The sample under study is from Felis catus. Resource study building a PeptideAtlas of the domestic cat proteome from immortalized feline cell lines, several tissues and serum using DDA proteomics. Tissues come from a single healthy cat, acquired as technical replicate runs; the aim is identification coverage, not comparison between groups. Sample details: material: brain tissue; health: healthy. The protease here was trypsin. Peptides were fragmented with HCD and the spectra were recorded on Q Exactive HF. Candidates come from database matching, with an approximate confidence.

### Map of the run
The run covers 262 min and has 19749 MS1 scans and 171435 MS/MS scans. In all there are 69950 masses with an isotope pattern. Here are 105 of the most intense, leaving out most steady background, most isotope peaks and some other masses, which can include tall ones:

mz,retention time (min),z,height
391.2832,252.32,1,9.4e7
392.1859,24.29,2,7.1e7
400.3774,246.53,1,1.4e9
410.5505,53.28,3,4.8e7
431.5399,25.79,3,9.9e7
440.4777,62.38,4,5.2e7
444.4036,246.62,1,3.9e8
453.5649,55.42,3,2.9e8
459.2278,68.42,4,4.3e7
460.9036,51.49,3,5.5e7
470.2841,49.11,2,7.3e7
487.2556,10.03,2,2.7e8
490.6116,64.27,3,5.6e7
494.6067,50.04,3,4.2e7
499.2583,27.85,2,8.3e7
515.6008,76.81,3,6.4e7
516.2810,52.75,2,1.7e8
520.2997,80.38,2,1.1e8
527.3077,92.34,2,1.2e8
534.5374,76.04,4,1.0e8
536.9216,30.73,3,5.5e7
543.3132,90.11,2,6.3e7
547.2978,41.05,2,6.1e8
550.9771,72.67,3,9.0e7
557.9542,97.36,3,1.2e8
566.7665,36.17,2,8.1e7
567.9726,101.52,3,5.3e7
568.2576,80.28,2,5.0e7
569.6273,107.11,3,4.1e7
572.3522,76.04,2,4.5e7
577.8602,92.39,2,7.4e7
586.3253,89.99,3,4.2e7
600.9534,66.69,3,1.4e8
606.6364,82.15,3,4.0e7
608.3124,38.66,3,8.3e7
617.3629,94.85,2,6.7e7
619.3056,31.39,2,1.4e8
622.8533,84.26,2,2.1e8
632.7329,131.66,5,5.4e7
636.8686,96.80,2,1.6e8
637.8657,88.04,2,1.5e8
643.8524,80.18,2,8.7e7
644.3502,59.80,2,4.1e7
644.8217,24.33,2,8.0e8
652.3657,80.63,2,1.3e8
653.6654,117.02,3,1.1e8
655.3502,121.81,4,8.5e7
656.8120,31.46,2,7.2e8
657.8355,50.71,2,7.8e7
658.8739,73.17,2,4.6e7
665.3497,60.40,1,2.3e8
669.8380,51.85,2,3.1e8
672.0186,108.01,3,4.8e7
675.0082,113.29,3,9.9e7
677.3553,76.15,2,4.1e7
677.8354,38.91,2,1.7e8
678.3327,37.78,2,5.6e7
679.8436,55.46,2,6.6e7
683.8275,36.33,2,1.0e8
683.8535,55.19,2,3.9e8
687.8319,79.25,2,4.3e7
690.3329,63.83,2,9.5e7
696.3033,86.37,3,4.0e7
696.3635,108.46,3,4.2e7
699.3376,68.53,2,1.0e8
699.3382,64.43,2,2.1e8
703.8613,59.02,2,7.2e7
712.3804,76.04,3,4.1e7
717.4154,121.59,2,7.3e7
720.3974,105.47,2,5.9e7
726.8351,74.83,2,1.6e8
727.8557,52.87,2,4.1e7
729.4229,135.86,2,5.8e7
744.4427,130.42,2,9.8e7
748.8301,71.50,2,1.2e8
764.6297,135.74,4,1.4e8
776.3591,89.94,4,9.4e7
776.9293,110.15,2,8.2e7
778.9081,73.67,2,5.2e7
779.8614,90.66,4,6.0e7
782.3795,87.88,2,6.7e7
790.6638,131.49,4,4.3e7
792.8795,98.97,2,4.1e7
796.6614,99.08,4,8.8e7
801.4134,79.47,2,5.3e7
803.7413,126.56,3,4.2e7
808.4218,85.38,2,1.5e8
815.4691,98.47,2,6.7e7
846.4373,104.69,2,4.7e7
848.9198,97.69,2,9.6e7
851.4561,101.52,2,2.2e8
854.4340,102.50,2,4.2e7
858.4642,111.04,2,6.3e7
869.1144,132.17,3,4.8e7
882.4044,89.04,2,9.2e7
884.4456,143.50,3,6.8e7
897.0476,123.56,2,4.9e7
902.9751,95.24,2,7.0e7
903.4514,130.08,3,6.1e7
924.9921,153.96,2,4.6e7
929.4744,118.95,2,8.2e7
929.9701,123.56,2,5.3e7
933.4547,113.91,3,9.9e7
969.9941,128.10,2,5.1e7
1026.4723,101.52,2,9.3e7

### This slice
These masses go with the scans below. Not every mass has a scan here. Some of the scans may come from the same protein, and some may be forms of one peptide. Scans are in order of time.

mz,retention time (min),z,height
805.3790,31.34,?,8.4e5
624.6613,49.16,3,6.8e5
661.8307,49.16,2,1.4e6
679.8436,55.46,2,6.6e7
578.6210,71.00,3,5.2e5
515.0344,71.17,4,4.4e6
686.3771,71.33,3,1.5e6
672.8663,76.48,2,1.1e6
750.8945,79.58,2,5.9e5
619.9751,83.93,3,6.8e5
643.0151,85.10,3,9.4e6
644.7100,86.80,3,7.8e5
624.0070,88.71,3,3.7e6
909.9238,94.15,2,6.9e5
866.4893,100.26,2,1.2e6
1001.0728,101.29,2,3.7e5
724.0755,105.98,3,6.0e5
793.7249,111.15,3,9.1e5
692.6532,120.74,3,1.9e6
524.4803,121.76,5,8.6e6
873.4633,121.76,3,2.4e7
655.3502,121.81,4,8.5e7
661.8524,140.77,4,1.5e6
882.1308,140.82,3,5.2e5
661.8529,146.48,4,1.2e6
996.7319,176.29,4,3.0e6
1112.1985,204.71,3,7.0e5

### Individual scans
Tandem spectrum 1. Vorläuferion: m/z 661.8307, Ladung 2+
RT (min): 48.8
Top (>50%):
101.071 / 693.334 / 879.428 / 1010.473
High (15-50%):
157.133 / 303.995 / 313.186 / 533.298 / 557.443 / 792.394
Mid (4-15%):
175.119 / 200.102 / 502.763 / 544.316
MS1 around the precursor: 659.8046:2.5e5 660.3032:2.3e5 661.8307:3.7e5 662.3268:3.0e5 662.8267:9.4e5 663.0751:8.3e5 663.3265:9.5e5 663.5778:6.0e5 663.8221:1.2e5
Fragment assignments:
175.119: y1 +R
533.298: y5
693.334: y6 +C(cam)
792.394: y7 +V
879.428: y8 +S
1010.473: y9 +M
313.186: b3 +LAQ
157.133: a2
200.102: internal AQ
101.071: Q immonium
Call: LAQMSVC(cam)SSLAR, 99%
From: 3'(2'),5'-bisphosphate nucleotidase 1 (BPNT1, M3XEI7)

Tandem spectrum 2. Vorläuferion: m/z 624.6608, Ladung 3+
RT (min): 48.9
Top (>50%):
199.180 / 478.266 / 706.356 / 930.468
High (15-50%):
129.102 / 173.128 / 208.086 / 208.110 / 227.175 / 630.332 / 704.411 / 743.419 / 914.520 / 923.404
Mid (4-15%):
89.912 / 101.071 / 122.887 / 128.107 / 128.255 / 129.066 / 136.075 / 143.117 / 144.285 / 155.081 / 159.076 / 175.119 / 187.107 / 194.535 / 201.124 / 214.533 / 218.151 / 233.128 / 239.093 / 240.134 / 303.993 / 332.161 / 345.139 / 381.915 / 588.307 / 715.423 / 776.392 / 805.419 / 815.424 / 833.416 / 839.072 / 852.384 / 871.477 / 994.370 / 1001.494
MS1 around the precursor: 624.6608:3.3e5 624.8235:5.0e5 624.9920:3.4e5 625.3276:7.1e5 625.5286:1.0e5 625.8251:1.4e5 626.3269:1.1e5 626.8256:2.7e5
Fragment assignments:
175.119: y1 +R
588.307: y5
776.392: y7 +ST
833.416: y8 +G
930.468: y9 +P
1001.494: y10 +A
630.332: b6
743.419: b7 +I
871.477: b8 +Q
155.081: b2-18
715.423: a7
101.071: Q immonium
Call: TARPFGIQAPGSTGQVER, 90%
From: Synaptopodin (SYNPO, A0ABI7YFN8)

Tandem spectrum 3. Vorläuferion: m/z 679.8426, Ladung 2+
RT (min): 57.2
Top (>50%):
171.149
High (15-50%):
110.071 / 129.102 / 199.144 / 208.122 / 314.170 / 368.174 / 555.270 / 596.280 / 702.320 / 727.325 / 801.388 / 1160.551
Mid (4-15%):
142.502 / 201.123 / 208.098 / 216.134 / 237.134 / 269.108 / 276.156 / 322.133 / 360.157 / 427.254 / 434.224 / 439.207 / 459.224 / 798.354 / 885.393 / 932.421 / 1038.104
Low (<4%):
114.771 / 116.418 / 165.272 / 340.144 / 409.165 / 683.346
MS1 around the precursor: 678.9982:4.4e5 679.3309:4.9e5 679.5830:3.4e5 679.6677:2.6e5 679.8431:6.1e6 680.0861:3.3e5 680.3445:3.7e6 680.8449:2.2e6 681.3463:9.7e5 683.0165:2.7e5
Fragment assignments: nothing assigned
Call: not identified

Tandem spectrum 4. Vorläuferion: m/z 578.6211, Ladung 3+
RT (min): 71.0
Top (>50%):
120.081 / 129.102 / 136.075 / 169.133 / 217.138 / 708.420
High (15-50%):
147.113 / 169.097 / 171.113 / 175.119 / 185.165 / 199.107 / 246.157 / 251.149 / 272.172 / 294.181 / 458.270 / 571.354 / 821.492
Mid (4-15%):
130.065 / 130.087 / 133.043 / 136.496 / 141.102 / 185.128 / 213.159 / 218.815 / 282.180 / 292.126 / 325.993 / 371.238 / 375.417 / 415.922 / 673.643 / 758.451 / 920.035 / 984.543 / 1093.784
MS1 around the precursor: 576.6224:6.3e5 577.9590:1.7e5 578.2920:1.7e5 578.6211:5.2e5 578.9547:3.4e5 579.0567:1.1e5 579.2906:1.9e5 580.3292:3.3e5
Fragment assignments:
175.119: y1 +R
272.172: y2 +P
371.238: y3 +V
458.270: y4 +S
571.354: y5 +L
708.420: y6 +H
821.492: y7 +L
984.543: y8 +Y
217.138: a2
133.043: C(cam) immonium
136.075: Y immonium
Call: IMGSC(cam)SNYLHLSVPR, 99%
From: Complement C3 (C3, A0ABI8ASK7)

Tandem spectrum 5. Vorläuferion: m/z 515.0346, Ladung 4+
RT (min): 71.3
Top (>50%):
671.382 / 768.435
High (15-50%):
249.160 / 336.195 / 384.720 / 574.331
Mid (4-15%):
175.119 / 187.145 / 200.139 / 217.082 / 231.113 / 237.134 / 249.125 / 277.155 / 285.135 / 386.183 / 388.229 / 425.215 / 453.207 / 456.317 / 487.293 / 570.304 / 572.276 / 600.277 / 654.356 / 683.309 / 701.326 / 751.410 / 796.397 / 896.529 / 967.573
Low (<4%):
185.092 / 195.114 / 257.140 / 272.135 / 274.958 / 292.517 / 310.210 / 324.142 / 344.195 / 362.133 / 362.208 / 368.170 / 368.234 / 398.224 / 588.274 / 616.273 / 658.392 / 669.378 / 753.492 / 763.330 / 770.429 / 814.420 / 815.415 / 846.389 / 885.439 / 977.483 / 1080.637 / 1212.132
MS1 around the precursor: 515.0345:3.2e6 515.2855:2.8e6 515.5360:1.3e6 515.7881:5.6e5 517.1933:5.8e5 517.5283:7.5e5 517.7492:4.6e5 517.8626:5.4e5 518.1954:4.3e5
Fragment assignments:
175.119: y1 +R
388.229: y3 +VN
487.293: y4 +V
574.331: y5 +S
671.382: y6 +P
336.195: y6^2
768.435: y7 +P
384.720: y7^2
896.529: y8 +K
967.573: y9 +A
1080.637: y10 +L
277.155: b2 +LY
977.483: b8
272.135: y2-17
654.356: y6-17
751.410: y7-17
249.160: a2
185.092: internal PS
195.114: internal PP
200.139: internal AK
217.082: internal SE
237.134: internal VH
257.140: internal HF-28
285.135: internal HF
344.195: internal FTL-18
362.208: internal FTL
368.170: internal HFT-18
386.183: internal HFT
453.207: internal SEVH
Call: LYSEVHFTLAKPPSVVNR, 99%
From: Synaptopodin (SYNPO, A0ABI7YFN8)

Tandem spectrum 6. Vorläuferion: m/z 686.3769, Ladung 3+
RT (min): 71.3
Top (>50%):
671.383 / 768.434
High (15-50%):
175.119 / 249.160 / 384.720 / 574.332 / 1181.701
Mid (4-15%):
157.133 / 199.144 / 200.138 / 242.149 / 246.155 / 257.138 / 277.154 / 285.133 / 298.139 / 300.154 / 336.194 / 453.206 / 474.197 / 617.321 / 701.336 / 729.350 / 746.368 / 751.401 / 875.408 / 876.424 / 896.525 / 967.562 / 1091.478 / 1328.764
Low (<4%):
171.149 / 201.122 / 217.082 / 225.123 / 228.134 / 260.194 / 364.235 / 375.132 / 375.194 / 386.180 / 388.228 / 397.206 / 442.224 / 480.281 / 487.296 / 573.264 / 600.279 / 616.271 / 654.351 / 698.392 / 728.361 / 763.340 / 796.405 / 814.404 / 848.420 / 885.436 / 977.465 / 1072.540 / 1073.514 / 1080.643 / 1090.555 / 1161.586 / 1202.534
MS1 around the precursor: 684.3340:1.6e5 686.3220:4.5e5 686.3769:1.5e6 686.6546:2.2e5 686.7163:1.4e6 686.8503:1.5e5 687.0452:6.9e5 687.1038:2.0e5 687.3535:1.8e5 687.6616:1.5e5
The same neutral mass as scan 5, at another charge and at about the same time. The peaks in common include that scan's y5, y6, y6^2, y7, y7^2, y8, y9 and y10.
Fragment assignments:
175.119: y1 +R
388.228: y3 +VN
487.296: y4 +V
574.332: y5 +S
671.383: y6 +P
336.194: y6^2
768.434: y7 +P
384.720: y7^2
896.525: y8 +K
967.562: y9 +A
1080.643: y10 +L
1181.701: y11 +T
1328.764: y12 +F
277.154: b2 +LY
729.350: b6
876.424: b7 +F
977.465: b8 +T
1090.555: b9 +L
1161.586: b10 +A
654.351: y6-17
751.401: y7-17
1072.540: b9-18
249.160: a2
171.149: internal VV-28
199.144: internal VV
200.138: internal AK
217.082: internal SE
257.138: internal HF-28
285.133: internal HF
386.180: internal HFT
453.206: internal SEVH
480.281: internal PPSVV
Call: LYSEVHFTLAKPPSVVNR, 99%
From: Synaptopodin (SYNPO, A0ABI7YFN8)
Probable second peptide in the scan: AIGAEPAEVQSEEEEIEAR (3+, m/z 686.31): b3 242.149, y2 246.155, y3 375.194, y5 617.321, y6 746.368, y7 875.408, y9 1091.478

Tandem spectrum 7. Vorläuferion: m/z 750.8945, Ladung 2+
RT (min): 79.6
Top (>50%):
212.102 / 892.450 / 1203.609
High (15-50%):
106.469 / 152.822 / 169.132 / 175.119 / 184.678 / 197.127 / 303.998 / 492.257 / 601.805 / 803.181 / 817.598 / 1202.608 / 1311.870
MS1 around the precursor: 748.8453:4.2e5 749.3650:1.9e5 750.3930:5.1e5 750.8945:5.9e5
Fragment assignments:
175.119: y1 +R
492.257: y4 +LTC
892.450: y8
1203.609: y11 +PDV
197.127: b2 +VP
169.132: a2
Call: VPTPDVSVVDLTCR, 90%
From: Glyceraldehyde-3-phosphate dehydrogenase (GAPDH, Q9N2D5) (or a close relative)

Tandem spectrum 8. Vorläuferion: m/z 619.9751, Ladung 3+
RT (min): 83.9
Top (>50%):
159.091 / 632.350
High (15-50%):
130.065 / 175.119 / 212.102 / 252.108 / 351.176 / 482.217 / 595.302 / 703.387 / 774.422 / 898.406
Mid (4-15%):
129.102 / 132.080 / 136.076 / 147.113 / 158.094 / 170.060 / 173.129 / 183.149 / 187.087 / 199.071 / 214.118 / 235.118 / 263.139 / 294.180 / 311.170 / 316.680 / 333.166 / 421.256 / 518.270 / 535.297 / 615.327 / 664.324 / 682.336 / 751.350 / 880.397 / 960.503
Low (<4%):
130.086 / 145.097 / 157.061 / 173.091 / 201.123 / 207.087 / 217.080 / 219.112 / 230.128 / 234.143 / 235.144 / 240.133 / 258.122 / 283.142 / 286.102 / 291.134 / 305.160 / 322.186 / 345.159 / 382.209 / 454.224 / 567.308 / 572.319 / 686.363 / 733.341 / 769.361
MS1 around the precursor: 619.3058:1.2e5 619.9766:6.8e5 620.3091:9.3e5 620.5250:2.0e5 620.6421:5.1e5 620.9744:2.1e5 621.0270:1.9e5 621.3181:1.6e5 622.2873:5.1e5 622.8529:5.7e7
Fragment assignments:
175.119: y1 +R
322.186: y2 +F
421.256: y3 +V
535.297: y4 +N
632.350: y5 +P
316.680: y5^2
703.387: y6 +A
774.422: y7 +A
960.503: y8 +W
252.108: b2 +HN
351.176: b3 +V
482.217: b4 +M
595.302: b5 +I
682.336: b6 +S
769.361: b7 +S
898.406: b8 +E
158.094: y1-17
305.160: y2-17
518.270: y4-17
615.327: y5-17
686.363: y6-17
333.166: b3-18
664.324: b6-18
751.350: b7-18
880.397: b8-18
454.224: a4
567.308: a5
173.129: internal IS-28
199.071: internal SE-18
201.123: internal IS
212.102: internal PN
214.118: internal NV
217.080: internal SE
230.128: internal WA-28
240.133: internal AAP
258.122: internal WA
283.142: internal APN
311.170: internal PNV
345.159: internal NVM
382.209: internal APNV
159.091: W immonium
Call: HNVMISSEWAAPNVFR, 99%
From: Methanethiol oxidase (SELENBP1, A0ABI7Z859)

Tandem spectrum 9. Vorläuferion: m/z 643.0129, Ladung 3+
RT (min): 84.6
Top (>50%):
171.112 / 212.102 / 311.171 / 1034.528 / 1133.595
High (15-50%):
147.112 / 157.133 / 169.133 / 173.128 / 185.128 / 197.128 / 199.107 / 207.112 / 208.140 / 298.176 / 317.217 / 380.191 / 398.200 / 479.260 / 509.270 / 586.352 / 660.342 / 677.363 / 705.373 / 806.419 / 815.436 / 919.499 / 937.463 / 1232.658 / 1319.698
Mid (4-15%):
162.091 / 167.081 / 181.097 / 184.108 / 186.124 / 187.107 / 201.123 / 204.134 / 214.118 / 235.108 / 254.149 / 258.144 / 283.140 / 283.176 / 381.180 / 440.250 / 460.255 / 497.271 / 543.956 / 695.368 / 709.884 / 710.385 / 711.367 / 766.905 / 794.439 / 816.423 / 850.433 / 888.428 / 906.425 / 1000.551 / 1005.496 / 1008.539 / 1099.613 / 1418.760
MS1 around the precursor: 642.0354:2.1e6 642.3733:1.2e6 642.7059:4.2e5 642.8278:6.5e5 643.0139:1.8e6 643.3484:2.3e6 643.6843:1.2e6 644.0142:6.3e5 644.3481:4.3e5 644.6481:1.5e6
Fragment assignments:
147.112: y1 +K
705.373: y5
806.419: y6 +T
919.499: y7 +L
460.255: y7^2
1034.528: y8 +D
1133.595: y9 +V
1232.658: y10 +V
1319.698: y11 +S
660.342: y11^2
1418.760: y12 +V
709.884: y12^2
766.905: y13^2 +N
815.436: y14^2 +P
543.956: y14^3
197.128: b2 +VP
298.176: b3 +T
509.270: b5 +PN
695.368: b7 +VS
794.439: b8 +V
1008.539: b10 +VD
258.144: y2-18
677.363: b7-18
169.133: a2
171.112: internal PT-28
181.097: internal PT-18
184.108: internal PN-28
186.124: internal NV-28
187.107: internal VS
199.107: internal PT
212.102: internal PN
214.118: internal NV
311.171: internal PNV
398.200: internal PNVS
497.271: internal PNVSV
710.385: y12^2 M+1
Call: VPTPNVSVVDLTC(cam)RLEK, 99%
From: Glyceraldehyde-3-phosphate dehydrogenase (GAPDH, Q9N2D5)

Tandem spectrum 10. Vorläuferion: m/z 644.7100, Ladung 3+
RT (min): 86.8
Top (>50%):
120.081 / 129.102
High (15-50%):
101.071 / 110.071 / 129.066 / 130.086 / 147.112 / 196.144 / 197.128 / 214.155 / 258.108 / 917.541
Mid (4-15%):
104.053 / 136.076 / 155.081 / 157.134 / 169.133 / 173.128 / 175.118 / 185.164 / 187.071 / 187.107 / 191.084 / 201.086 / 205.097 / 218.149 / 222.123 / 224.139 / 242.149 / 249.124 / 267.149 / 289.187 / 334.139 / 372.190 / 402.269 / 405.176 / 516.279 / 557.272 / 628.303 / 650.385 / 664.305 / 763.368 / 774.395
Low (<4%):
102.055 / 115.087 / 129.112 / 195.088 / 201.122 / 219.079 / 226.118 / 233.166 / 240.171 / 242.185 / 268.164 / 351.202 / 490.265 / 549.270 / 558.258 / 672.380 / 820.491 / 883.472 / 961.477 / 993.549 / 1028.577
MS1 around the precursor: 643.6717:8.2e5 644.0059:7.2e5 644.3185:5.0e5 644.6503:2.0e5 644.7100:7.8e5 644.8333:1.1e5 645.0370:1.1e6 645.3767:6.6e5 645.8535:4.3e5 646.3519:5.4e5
Fragment assignments:
147.112: y1 +K
218.149: y2 +A
289.187: y3 +A
402.269: y4 +I
650.385: y6 +TF
820.491: y8 +GI
917.541: y9 +P
242.149: b2 +QI
129.102: y1-18
130.086: y1-17
201.122: y2-17
1028.577: y10-17
224.139: b2-18
372.190: b3-17
557.272: b5-18
558.258: b5-17
628.303: b6-18
101.071: a1
214.155: a2
155.081: internal PG
187.071: internal GE
201.086: internal EA
205.097: internal FG
226.118: internal QP
242.185: internal IK
249.124: internal TF
258.108: internal GEA
268.164: internal PGI
334.139: internal FGE
405.176: internal FGEA
516.279: internal PGITF
102.055: E immonium
120.081: F immonium
Call: QIFGEAIKQPGITFIAAK, 90%
From: Cathepsin D (A0ABI7W2Q0)

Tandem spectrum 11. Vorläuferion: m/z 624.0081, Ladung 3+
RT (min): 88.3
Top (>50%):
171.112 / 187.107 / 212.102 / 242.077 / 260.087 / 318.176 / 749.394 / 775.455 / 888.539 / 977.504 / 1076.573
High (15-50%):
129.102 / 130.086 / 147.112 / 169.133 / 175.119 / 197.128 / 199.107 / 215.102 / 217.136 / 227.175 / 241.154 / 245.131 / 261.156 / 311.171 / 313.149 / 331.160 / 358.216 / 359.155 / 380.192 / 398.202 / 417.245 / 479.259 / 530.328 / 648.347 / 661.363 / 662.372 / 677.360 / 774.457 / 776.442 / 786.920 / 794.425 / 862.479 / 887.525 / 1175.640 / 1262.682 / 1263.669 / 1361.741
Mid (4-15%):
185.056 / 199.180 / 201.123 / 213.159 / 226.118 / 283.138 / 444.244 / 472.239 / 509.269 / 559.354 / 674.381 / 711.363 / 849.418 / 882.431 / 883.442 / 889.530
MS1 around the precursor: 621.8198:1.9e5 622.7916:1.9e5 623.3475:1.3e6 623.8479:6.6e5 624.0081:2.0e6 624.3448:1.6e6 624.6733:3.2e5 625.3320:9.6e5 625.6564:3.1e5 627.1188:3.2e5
Compared with scan 9, the neutral mass is about 57.01 Da lighter. The peaks in common include that scan's b2, b5 and y1. Moved by the same mass: that scan's y5 to 648.347, y6 to 749.394, y7 to 862.479, y8 to 977.504, y9 to 1076.573.
Fragment assignments:
147.112: y1 +K
648.347: y5
749.394: y6 +T
862.479: y7 +L
977.504: y8 +D
1076.573: y9 +V
1175.640: y10 +V
1262.682: y11 +S
1361.741: y12 +V
786.920: y14^2 +PN
197.128: b2 +VP
509.269: b5 +TPN
129.102: y1-18
130.086: y1-17
677.360: b7-18
169.133: a2
311.171: internal PNV
313.149: internal TPN
398.202: internal PNVS
Call: VPTPNVSVVDLTCRLEK, 99%
From: Glyceraldehyde-3-phosphate dehydrogenase (GAPDH, Q9N2D5)

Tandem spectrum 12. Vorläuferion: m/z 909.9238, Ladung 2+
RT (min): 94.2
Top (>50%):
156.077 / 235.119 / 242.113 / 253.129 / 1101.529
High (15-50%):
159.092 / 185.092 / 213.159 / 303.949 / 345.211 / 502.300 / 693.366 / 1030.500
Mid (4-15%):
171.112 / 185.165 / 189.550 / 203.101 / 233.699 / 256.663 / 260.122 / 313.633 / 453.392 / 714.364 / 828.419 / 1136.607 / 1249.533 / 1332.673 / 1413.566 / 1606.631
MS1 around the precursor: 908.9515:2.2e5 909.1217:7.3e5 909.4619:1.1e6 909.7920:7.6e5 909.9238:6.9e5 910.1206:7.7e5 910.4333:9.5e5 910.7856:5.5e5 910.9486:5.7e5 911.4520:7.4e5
Fragment assignments:
502.300: y4
714.364: y6 +PD
828.419: y7 +N
1030.500: y9 +AM
1101.529: y10 +A
213.159: b2 +LV
185.165: a2
Call: LVMDC(cam)VAAMNPDDVLR, 90%
From: 3'(2'),5'-bisphosphate nucleotidase 1 (BPNT1, M3XEI7)

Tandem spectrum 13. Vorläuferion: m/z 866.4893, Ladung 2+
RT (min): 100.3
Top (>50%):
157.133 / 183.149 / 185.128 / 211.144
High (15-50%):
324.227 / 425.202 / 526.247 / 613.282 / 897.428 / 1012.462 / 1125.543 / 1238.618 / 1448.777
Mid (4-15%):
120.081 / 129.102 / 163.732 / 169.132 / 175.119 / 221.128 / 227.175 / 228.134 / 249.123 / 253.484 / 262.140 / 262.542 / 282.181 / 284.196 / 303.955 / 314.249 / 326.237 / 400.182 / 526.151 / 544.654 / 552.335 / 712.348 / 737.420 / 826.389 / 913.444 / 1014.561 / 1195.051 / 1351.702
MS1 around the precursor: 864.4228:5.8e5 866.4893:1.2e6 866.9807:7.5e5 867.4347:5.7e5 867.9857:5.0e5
Fragment assignments:
262.140: y2 +DK
425.202: y3 +Y
526.247: y4 +T
613.282: y5 +S
712.348: y6 +V
826.389: y7 +N
897.428: y8 +A
1012.462: y9 +D
1125.543: y10 +L
1238.618: y11 +L
1351.702: y12 +I
1448.777: y13 +P
185.128: b2 +AI
284.196: b3 +V
129.102: y1-18
157.133: a2
183.149: internal PI-28
211.144: internal PI
227.175: internal IL
324.227: internal PIL
400.182: internal DANV
552.335: internal PILLD
Call: AIVPILLDANVSTYDK, 90%
From: Syntaxin binding protein 1 (STXBP1, A0ABI8ALJ9)

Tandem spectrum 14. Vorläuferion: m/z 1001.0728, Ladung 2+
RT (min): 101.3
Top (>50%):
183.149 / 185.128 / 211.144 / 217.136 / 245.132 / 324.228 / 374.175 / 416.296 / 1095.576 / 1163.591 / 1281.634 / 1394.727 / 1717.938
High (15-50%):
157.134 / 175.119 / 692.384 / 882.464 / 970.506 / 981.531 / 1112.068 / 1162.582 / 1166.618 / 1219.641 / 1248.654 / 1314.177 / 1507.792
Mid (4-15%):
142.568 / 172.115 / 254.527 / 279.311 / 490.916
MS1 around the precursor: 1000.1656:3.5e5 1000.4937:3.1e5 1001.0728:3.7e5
Against scan 13, the neutral mass is about 269.17 Da heavier. Recurring here: scan 13's b2. Shifted by that mass: scan 13's y5 to 882.464 (y7 here), y6 to 981.531 (y8 here), y7 to 1095.576 (y9 here), y8 to 1166.618 (y10 here), y9 to 1281.634 (y11 here).
Fragment assignments:
175.119: y1 +R
416.296: y3 +KI
882.464: y7
981.531: y8 +V
1095.576: y9 +N
1166.618: y10 +A
1281.634: y11 +D
1394.727: y12 +L
1507.792: y13 +L
1717.938: y15 +PI
185.128: b2 +AI
157.134: a2
183.149: internal PI-28
211.144: internal PI
324.228: internal PIL
Call: AIVPILLDANVSTYDKIR, 99%
From: Syntaxin binding protein 1 (STXBP1, A0ABI8ALJ9)

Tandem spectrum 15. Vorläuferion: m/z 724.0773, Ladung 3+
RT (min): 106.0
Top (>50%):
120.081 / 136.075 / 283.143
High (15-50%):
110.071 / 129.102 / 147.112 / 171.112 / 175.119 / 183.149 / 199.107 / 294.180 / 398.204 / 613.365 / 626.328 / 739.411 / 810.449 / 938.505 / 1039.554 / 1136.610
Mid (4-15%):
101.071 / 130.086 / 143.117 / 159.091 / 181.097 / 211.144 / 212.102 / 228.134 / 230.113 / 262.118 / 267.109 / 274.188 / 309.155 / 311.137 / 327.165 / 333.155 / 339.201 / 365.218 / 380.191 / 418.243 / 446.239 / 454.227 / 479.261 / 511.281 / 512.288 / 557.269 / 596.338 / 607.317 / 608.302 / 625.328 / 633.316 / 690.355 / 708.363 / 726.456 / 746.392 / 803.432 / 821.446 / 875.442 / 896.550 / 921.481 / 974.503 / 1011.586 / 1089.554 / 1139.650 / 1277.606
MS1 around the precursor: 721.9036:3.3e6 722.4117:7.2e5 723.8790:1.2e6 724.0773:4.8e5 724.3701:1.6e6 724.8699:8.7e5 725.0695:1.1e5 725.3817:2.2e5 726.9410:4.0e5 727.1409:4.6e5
Fragment assignments:
175.119: y1 +R
274.188: y2 +V
613.365: y5 +PLE
726.456: y6 +I
896.550: y8 +GL
1011.586: y9 +D
1139.650: y10 +Q
267.109: b2 +HE
380.191: b3 +I
479.261: b4 +V
607.317: b5 +Q
708.363: b6 +T
821.446: b7 +L
596.338: y5-17
690.355: b6-18
803.432: b7-18
339.201: internal PLQ
454.227: internal PLQD
101.071: Q immonium
110.071: H immonium
Call: HEIVQTLPLQDGLIPLEVR, 99%
From: Methanethiol oxidase (SELENBP1, A0ABI7Z859)
Probable second peptide in the scan: VAGMDVELTVEER (2+, m/z 724.35): b2 171.112, b3 228.134, y5 633.316, y7 875.442, y11 1277.606

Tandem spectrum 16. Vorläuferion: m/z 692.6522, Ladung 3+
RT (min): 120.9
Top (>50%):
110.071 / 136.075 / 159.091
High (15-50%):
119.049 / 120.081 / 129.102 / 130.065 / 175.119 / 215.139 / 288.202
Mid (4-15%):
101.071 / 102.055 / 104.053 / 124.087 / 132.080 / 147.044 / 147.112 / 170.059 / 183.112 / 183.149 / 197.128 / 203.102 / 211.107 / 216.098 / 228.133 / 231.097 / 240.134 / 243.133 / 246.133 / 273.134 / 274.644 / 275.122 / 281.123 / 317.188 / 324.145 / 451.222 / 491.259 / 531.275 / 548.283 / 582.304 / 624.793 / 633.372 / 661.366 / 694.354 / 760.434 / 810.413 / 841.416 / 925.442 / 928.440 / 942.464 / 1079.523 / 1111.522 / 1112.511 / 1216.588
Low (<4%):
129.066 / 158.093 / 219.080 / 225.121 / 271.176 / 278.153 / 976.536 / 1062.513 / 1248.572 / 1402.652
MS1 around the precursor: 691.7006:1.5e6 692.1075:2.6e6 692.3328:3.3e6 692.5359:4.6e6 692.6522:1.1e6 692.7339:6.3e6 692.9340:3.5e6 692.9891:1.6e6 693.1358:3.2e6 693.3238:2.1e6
Fragment assignments:
175.119: y1 +R
288.202: y2 +I
582.304: y4 +MY
810.413: y6 +LD
925.442: y7 +D
1111.522: y8 +W
1248.572: y9 +H
624.793: y9^2
228.133: b2 +LN
158.093: y1-17
271.176: y2-17
211.107: b2-17
324.145: internal HW
102.055: E immonium
104.053: M immonium
110.071: H immonium
136.075: Y immonium
159.091: W immonium
Call: LNWGEPMHWDLDMYIR, 99%
From: Complex I-ASHI (NMRK1, A0ABI7YWV1)
Probable second peptide in the scan: YPIEHGIVTNWDDM(ox)EKIWHHTFYNELR (5+, m/z 692.73): y5 694.354, y6 841.416, y7 942.464, y8 1079.523, y9 1216.588, y10 1402.652

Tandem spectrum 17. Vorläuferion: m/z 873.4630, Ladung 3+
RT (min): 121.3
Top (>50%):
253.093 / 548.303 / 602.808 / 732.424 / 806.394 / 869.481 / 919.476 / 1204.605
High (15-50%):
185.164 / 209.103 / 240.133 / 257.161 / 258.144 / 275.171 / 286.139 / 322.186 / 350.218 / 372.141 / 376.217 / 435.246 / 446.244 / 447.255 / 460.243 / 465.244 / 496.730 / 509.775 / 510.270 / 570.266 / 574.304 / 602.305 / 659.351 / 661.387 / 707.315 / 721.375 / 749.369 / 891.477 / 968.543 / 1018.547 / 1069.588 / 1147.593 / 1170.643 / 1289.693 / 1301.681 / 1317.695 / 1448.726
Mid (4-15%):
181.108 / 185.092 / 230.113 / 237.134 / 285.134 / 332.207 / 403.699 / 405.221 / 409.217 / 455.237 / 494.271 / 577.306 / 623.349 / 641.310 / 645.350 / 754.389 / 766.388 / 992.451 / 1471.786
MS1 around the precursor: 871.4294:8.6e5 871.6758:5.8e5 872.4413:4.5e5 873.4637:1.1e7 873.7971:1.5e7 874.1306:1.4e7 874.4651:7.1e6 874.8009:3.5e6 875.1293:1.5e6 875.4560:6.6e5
Fragment assignments:
275.171: y2 +QK
376.217: y3 +T
447.255: y4 +A
548.303: y5 +T
661.387: y6 +I
732.424: y7 +A
869.481: y8 +H
435.246: y8^2
968.543: y9 +V
1069.588: y10 +T
1170.643: y11 +T
1301.681: y12 +M
1471.786: y14 +GL
350.218: b3 +VIH
465.244: b4 +D
602.305: b5 +H
749.369: b6 +F
806.394: b7 +G
403.699: b7^2
919.476: b8 +I
460.243: b8^2
1018.547: b9 +V
509.775: b9^2
1147.593: b10 +E
574.304: b10^2
1204.605: b11 +G
602.808: b11^2
1317.695: b12 +L
659.351: b12^2
1448.726: b13 +M
257.161: y2-18
258.144: y2-17
577.306: y11-17^2
332.207: b3-18
766.388: b14-18^2
185.164: a2
721.375: a6
891.477: a8
1289.693: a12
181.108: internal HA-28
209.103: internal HA
230.113: internal TQ
237.134: internal VH
253.093: internal HD
285.134: internal HF
286.139: internal VEG
322.186: internal HAI
409.217: internal TVHA
455.237: internal HFGI
Call: VIHDHFGIVEGLMTTVHAITATQK, 99%
From: Glyceraldehyde-3-phosphate dehydrogenase (GAPDH, Q9N2D5)

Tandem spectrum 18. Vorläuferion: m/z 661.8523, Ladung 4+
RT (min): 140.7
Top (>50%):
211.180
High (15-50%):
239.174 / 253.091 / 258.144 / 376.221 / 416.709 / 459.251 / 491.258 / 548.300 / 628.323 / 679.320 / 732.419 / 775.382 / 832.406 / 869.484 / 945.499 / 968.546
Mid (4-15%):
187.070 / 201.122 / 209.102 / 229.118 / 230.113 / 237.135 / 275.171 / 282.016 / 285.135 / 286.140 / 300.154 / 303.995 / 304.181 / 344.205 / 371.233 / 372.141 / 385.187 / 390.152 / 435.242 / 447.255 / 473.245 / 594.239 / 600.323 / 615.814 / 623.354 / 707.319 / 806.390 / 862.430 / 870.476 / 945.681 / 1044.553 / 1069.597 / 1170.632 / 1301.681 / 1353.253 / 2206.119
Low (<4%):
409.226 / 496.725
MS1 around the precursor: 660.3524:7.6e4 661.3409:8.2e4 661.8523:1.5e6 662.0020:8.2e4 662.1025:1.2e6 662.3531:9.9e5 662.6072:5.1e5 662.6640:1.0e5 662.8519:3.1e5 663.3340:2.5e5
Relative to scan 17, the neutral mass is about 26.01 Da heavier. The peaks in common include scan 17's y5, y7, y8, y8^2, y9, y10, y11 and y12. Moved by the same mass, divided by the ion's charge: that scan's b4 to 491.258, b5 to 628.323, b6 to 775.382, b7 to 832.406, b7^2 to 416.709.
Fragment assignments:
275.171: y2 +QK
376.221: y3 +T
447.255: y4 +A
548.300: y5 +T
732.419: y7 +AI
869.484: y8 +H
435.242: y8^2
968.546: y9 +V
1069.597: y10 +T
1170.632: y11 +T
1301.681: y12 +M
239.174: b2 +(+26)-VI
491.258: b4 +HD
628.323: b5 +H
775.382: b6 +F
832.406: b7 +G
416.709: b7^2
945.499: b8 +I
473.245: b8^2
1044.553: b9 +V
615.814: b11^2 +EG
258.144: y2-17
211.180: a2
600.323: a5
187.070: internal EG
201.122: internal TV
209.102: internal HA
229.118: internal VE
230.113: internal TQ
237.135: internal VH
253.091: internal HD
285.135: internal HF
286.140: internal VEG
300.154: internal EGL
390.152: internal HDH
Call: (+26)-VIHDHFGIVEGLMTTVHAITATQK, 90%
From: Glyceraldehyde-3-phosphate dehydrogenase (GAPDH, Q9N2D5)

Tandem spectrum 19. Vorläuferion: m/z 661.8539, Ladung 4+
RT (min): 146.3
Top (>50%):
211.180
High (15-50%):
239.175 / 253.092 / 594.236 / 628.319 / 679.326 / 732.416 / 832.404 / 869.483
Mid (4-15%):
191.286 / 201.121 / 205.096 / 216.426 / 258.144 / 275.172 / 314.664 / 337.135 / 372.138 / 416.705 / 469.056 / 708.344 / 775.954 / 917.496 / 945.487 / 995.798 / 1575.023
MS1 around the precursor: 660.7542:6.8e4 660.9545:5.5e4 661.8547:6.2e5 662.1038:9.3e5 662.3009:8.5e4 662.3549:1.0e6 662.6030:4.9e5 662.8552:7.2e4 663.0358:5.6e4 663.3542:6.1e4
Fragment assignments:
275.172: y2 +QK
732.416: y7
869.483: y8 +H
239.175: b2 +(+26)-VI
628.319: b5 +HDH
314.664: b5^2
832.404: b7 +FG
416.705: b7^2
945.487: b8 +I
258.144: y2-17
211.180: a2
917.496: a8
201.121: internal TV
205.096: internal FG
253.092: internal HD
Call: (+26)-VIHDHFGIVEGLMTTVHAITATQK, 40%
From: Glyceraldehyde-3-phosphate dehydrogenase (GAPDH, Q9N2D5), if the peptide is right

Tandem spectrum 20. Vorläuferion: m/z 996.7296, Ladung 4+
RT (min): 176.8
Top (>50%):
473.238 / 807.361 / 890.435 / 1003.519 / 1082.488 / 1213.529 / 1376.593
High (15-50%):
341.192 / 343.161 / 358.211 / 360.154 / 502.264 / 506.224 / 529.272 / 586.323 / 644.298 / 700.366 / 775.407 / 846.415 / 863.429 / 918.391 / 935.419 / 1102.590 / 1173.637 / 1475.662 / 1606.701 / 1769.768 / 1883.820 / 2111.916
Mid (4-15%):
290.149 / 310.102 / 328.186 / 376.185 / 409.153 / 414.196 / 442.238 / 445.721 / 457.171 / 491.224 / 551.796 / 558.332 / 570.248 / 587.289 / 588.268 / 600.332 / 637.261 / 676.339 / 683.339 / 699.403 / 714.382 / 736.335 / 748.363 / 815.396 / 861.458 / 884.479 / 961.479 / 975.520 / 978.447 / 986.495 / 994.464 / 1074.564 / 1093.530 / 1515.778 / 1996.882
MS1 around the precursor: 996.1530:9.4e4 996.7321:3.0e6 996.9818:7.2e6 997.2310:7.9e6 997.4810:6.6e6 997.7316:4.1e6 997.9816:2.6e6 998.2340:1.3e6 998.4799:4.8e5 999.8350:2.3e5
Fragment assignments:
341.192: y3 +HGK
442.238: y4 +T
529.272: y5 +S
644.298: y6 +D
807.361: y7 +Y
935.419: y8 +Q
1082.488: y9 +F
1213.529: y10 +M
1376.593: y11 +Y
1475.662: y12 +V
1606.701: y13 +M
1769.768: y14 +Y
1883.820: y15 +N
1996.882: y16 +L
2111.916: y17 +D
994.464: y25^3
290.149: b3 +AAF
491.224: b5 +NS
676.339: b7 +GK
775.407: b8 +V
890.435: b9 +D
445.721: b9^2
1003.519: b10 +I
502.264: b10^2
1102.590: b11 +V
551.796: b11^2
1515.778: b15
918.391: y8-17
986.495: b10-17
975.520: a10
328.186: internal VDI
343.161: internal IND
358.211: internal PFI
360.154: internal DPF
376.185: internal FID
409.153: internal NYM
414.196: internal AIND
473.238: internal DPFI
506.224: internal DLNY
586.323: internal PFIDL
700.366: internal PFIDLN
Call: AAFNSGKVDIVAINDPFIDLNYMVYMFQYDSTHGK, 99%
From: Glyceraldehyde-3-phosphate dehydrogenase (GAPDH, Q9N2D5)

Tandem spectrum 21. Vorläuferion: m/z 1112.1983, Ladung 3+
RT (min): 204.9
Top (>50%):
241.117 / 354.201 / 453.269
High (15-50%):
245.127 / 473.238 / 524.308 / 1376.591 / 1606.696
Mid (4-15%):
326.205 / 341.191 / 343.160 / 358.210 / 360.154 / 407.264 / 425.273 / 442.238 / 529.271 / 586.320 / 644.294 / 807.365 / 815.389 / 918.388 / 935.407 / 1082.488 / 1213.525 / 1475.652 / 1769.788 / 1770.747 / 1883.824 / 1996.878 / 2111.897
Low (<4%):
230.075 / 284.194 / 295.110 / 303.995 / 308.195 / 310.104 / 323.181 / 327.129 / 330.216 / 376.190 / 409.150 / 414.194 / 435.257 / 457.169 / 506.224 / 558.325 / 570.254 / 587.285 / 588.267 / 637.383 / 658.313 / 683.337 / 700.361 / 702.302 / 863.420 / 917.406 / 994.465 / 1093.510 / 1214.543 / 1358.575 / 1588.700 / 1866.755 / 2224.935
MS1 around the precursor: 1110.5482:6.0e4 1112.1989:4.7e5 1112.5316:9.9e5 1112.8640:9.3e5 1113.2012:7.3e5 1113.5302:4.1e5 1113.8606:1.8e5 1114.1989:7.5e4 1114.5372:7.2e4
Compared with scan 20, this peptide measures about 649.32 Da lighter. Shared peaks include that scan's y11, y12, y13, y14, y15, y16, y17 and y25^3. Shifted by that mass: scan 20's b9 to 241.117 (b2 here), b10 to 354.201 (b3 here), b11 to 453.269 (b4 here).
Fragment assignments:
341.191: y3 +HGK
442.238: y4 +T
529.271: y5 +S
644.294: y6 +D
807.365: y7 +Y
935.407: y8 +Q
1082.488: y9 +F
1213.525: y10 +M
1376.591: y11 +Y
1475.652: y12 +V
1606.696: y13 +M
1769.788: y14 +Y
1883.824: y15 +N
1996.878: y16 +L
2111.897: y17 +D
994.465: y25^3
241.117: b2 +(+26)-VD
354.201: b3 +I
453.269: b4 +V
524.308: b5 +A
637.383: b6 +I
323.181: y3-18
917.406: y8-18
918.388: y8-17
1358.575: y11-18
1588.700: y13-18
1866.755: y15-17
435.257: b4-18
326.205: a3
425.273: a4
230.075: internal ND
245.127: internal PF
284.194: internal IVA
295.110: internal YM
327.129: internal NDP
343.160: internal IND
358.210: internal PFI
360.154: internal DPF
409.150: internal NYM
414.194: internal AIND
473.238: internal DPFI
506.224: internal DLNY
586.320: internal PFIDL
700.361: internal PFIDLN
Call: (+26)-VDIVAINDPFIDLNYMVYMFQYDSTHGK, 90%
From: Glyceraldehyde-3-phosphate dehydrogenase (GAPDH, Q9N2D5)

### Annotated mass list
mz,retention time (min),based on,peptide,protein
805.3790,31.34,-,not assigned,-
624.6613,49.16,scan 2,TARPFGIQAPGSTGQVER,SYNPO
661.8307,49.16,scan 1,LAQMSVC(cam)SSLAR,BPNT1
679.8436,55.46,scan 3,not assigned,-
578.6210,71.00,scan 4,IMGSC(cam)SNYLHLSVPR,Complement C3 (A0ABI8ASK7)
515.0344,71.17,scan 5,LYSEVHFTLAKPPSVVNR,SYNPO
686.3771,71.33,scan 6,LYSEVHFTLAKPPSVVNR,SYNPO
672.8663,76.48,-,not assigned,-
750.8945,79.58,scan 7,VPTPDVSVVDLTCR,GAPDH (or a close relative)
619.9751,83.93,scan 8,HNVMISSEWAAPNVFR,SELENBP1
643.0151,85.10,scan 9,VPTPNVSVVDLTC(cam)RLEK,GAPDH
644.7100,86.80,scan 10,QIFGEAIKQPGITFIAAK,Cathepsin D (A0ABI7W2Q0)
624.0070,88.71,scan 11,VPTPNVSVVDLTCRLEK,GAPDH
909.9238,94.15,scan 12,LVMDC(cam)VAAMNPDDVLR,BPNT1
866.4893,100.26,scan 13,AIVPILLDANVSTYDK,STXBP1
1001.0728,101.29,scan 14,AIVPILLDANVSTYDKIR,STXBP1
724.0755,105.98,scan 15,HEIVQTLPLQDGLIPLEVR,SELENBP1
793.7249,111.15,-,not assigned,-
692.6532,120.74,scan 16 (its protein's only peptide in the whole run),LNWGEPMHWDLDMYIR,NMRK1 (rests on one peptide)
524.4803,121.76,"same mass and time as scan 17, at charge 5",VIHDHFGIVEGLMTTVHAITATQK,GAPDH
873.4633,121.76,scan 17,VIHDHFGIVEGLMTTVHAITATQK,GAPDH
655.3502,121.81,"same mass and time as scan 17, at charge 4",VIHDHFGIVEGLMTTVHAITATQK,GAPDH
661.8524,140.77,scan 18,(+26)-VIHDHFGIVEGLMTTVHAITATQK,GAPDH
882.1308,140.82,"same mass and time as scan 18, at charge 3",(+26)-VIHDHFGIVEGLMTTVHAITATQK,GAPDH
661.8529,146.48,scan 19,(+26)-VIHDHFGIVEGLMTTVHAITATQK (only a guess),"GAPDH, if the peptide is right"
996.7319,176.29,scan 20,AAFNSGKVDIVAINDPFIDLNYMVYMFQYDSTHGK,GAPDH
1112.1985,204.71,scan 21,(+26)-VDIVAINDPFIDLNYMVYMFQYDSTHGK,GAPDH

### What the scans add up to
- Scans 1 and 12: 2 peptides of 3'(2'),5'-bisphosphate nucleotidase 1 (BPNT1, M3XEI7). These scans cover residues 53-64 and 217-232 of its 323 residues.
- Scans 2, 5 and 6: 2 peptides of Synaptopodin (SYNPO, A0ABI7YFN8). These scans cover residues 217-252 of its 680 residues.
- Scans 7, 9, 11, 17, 18, 20 and 21: 5 peptides of Glyceraldehyde-3-phosphate dehydrogenase (GAPDH, Q9N2D5). These scans cover residues 19-53, 161-184 and 233-249 of its 333 residues. 1 of the peptides could also come from a close relative. Scan 19 may belong here too.
- Scans 8 and 15: 2 peptides of Methanethiol oxidase (SELENBP1, A0ABI7Z859). These scans cover residues 205-220 and 245-263 of its 481 residues.
- Scans 13 and 14: 2 peptides of Syntaxin binding protein 1 (STXBP1, A0ABI8ALJ9). These scans cover residues 389-406 of its 594 residues.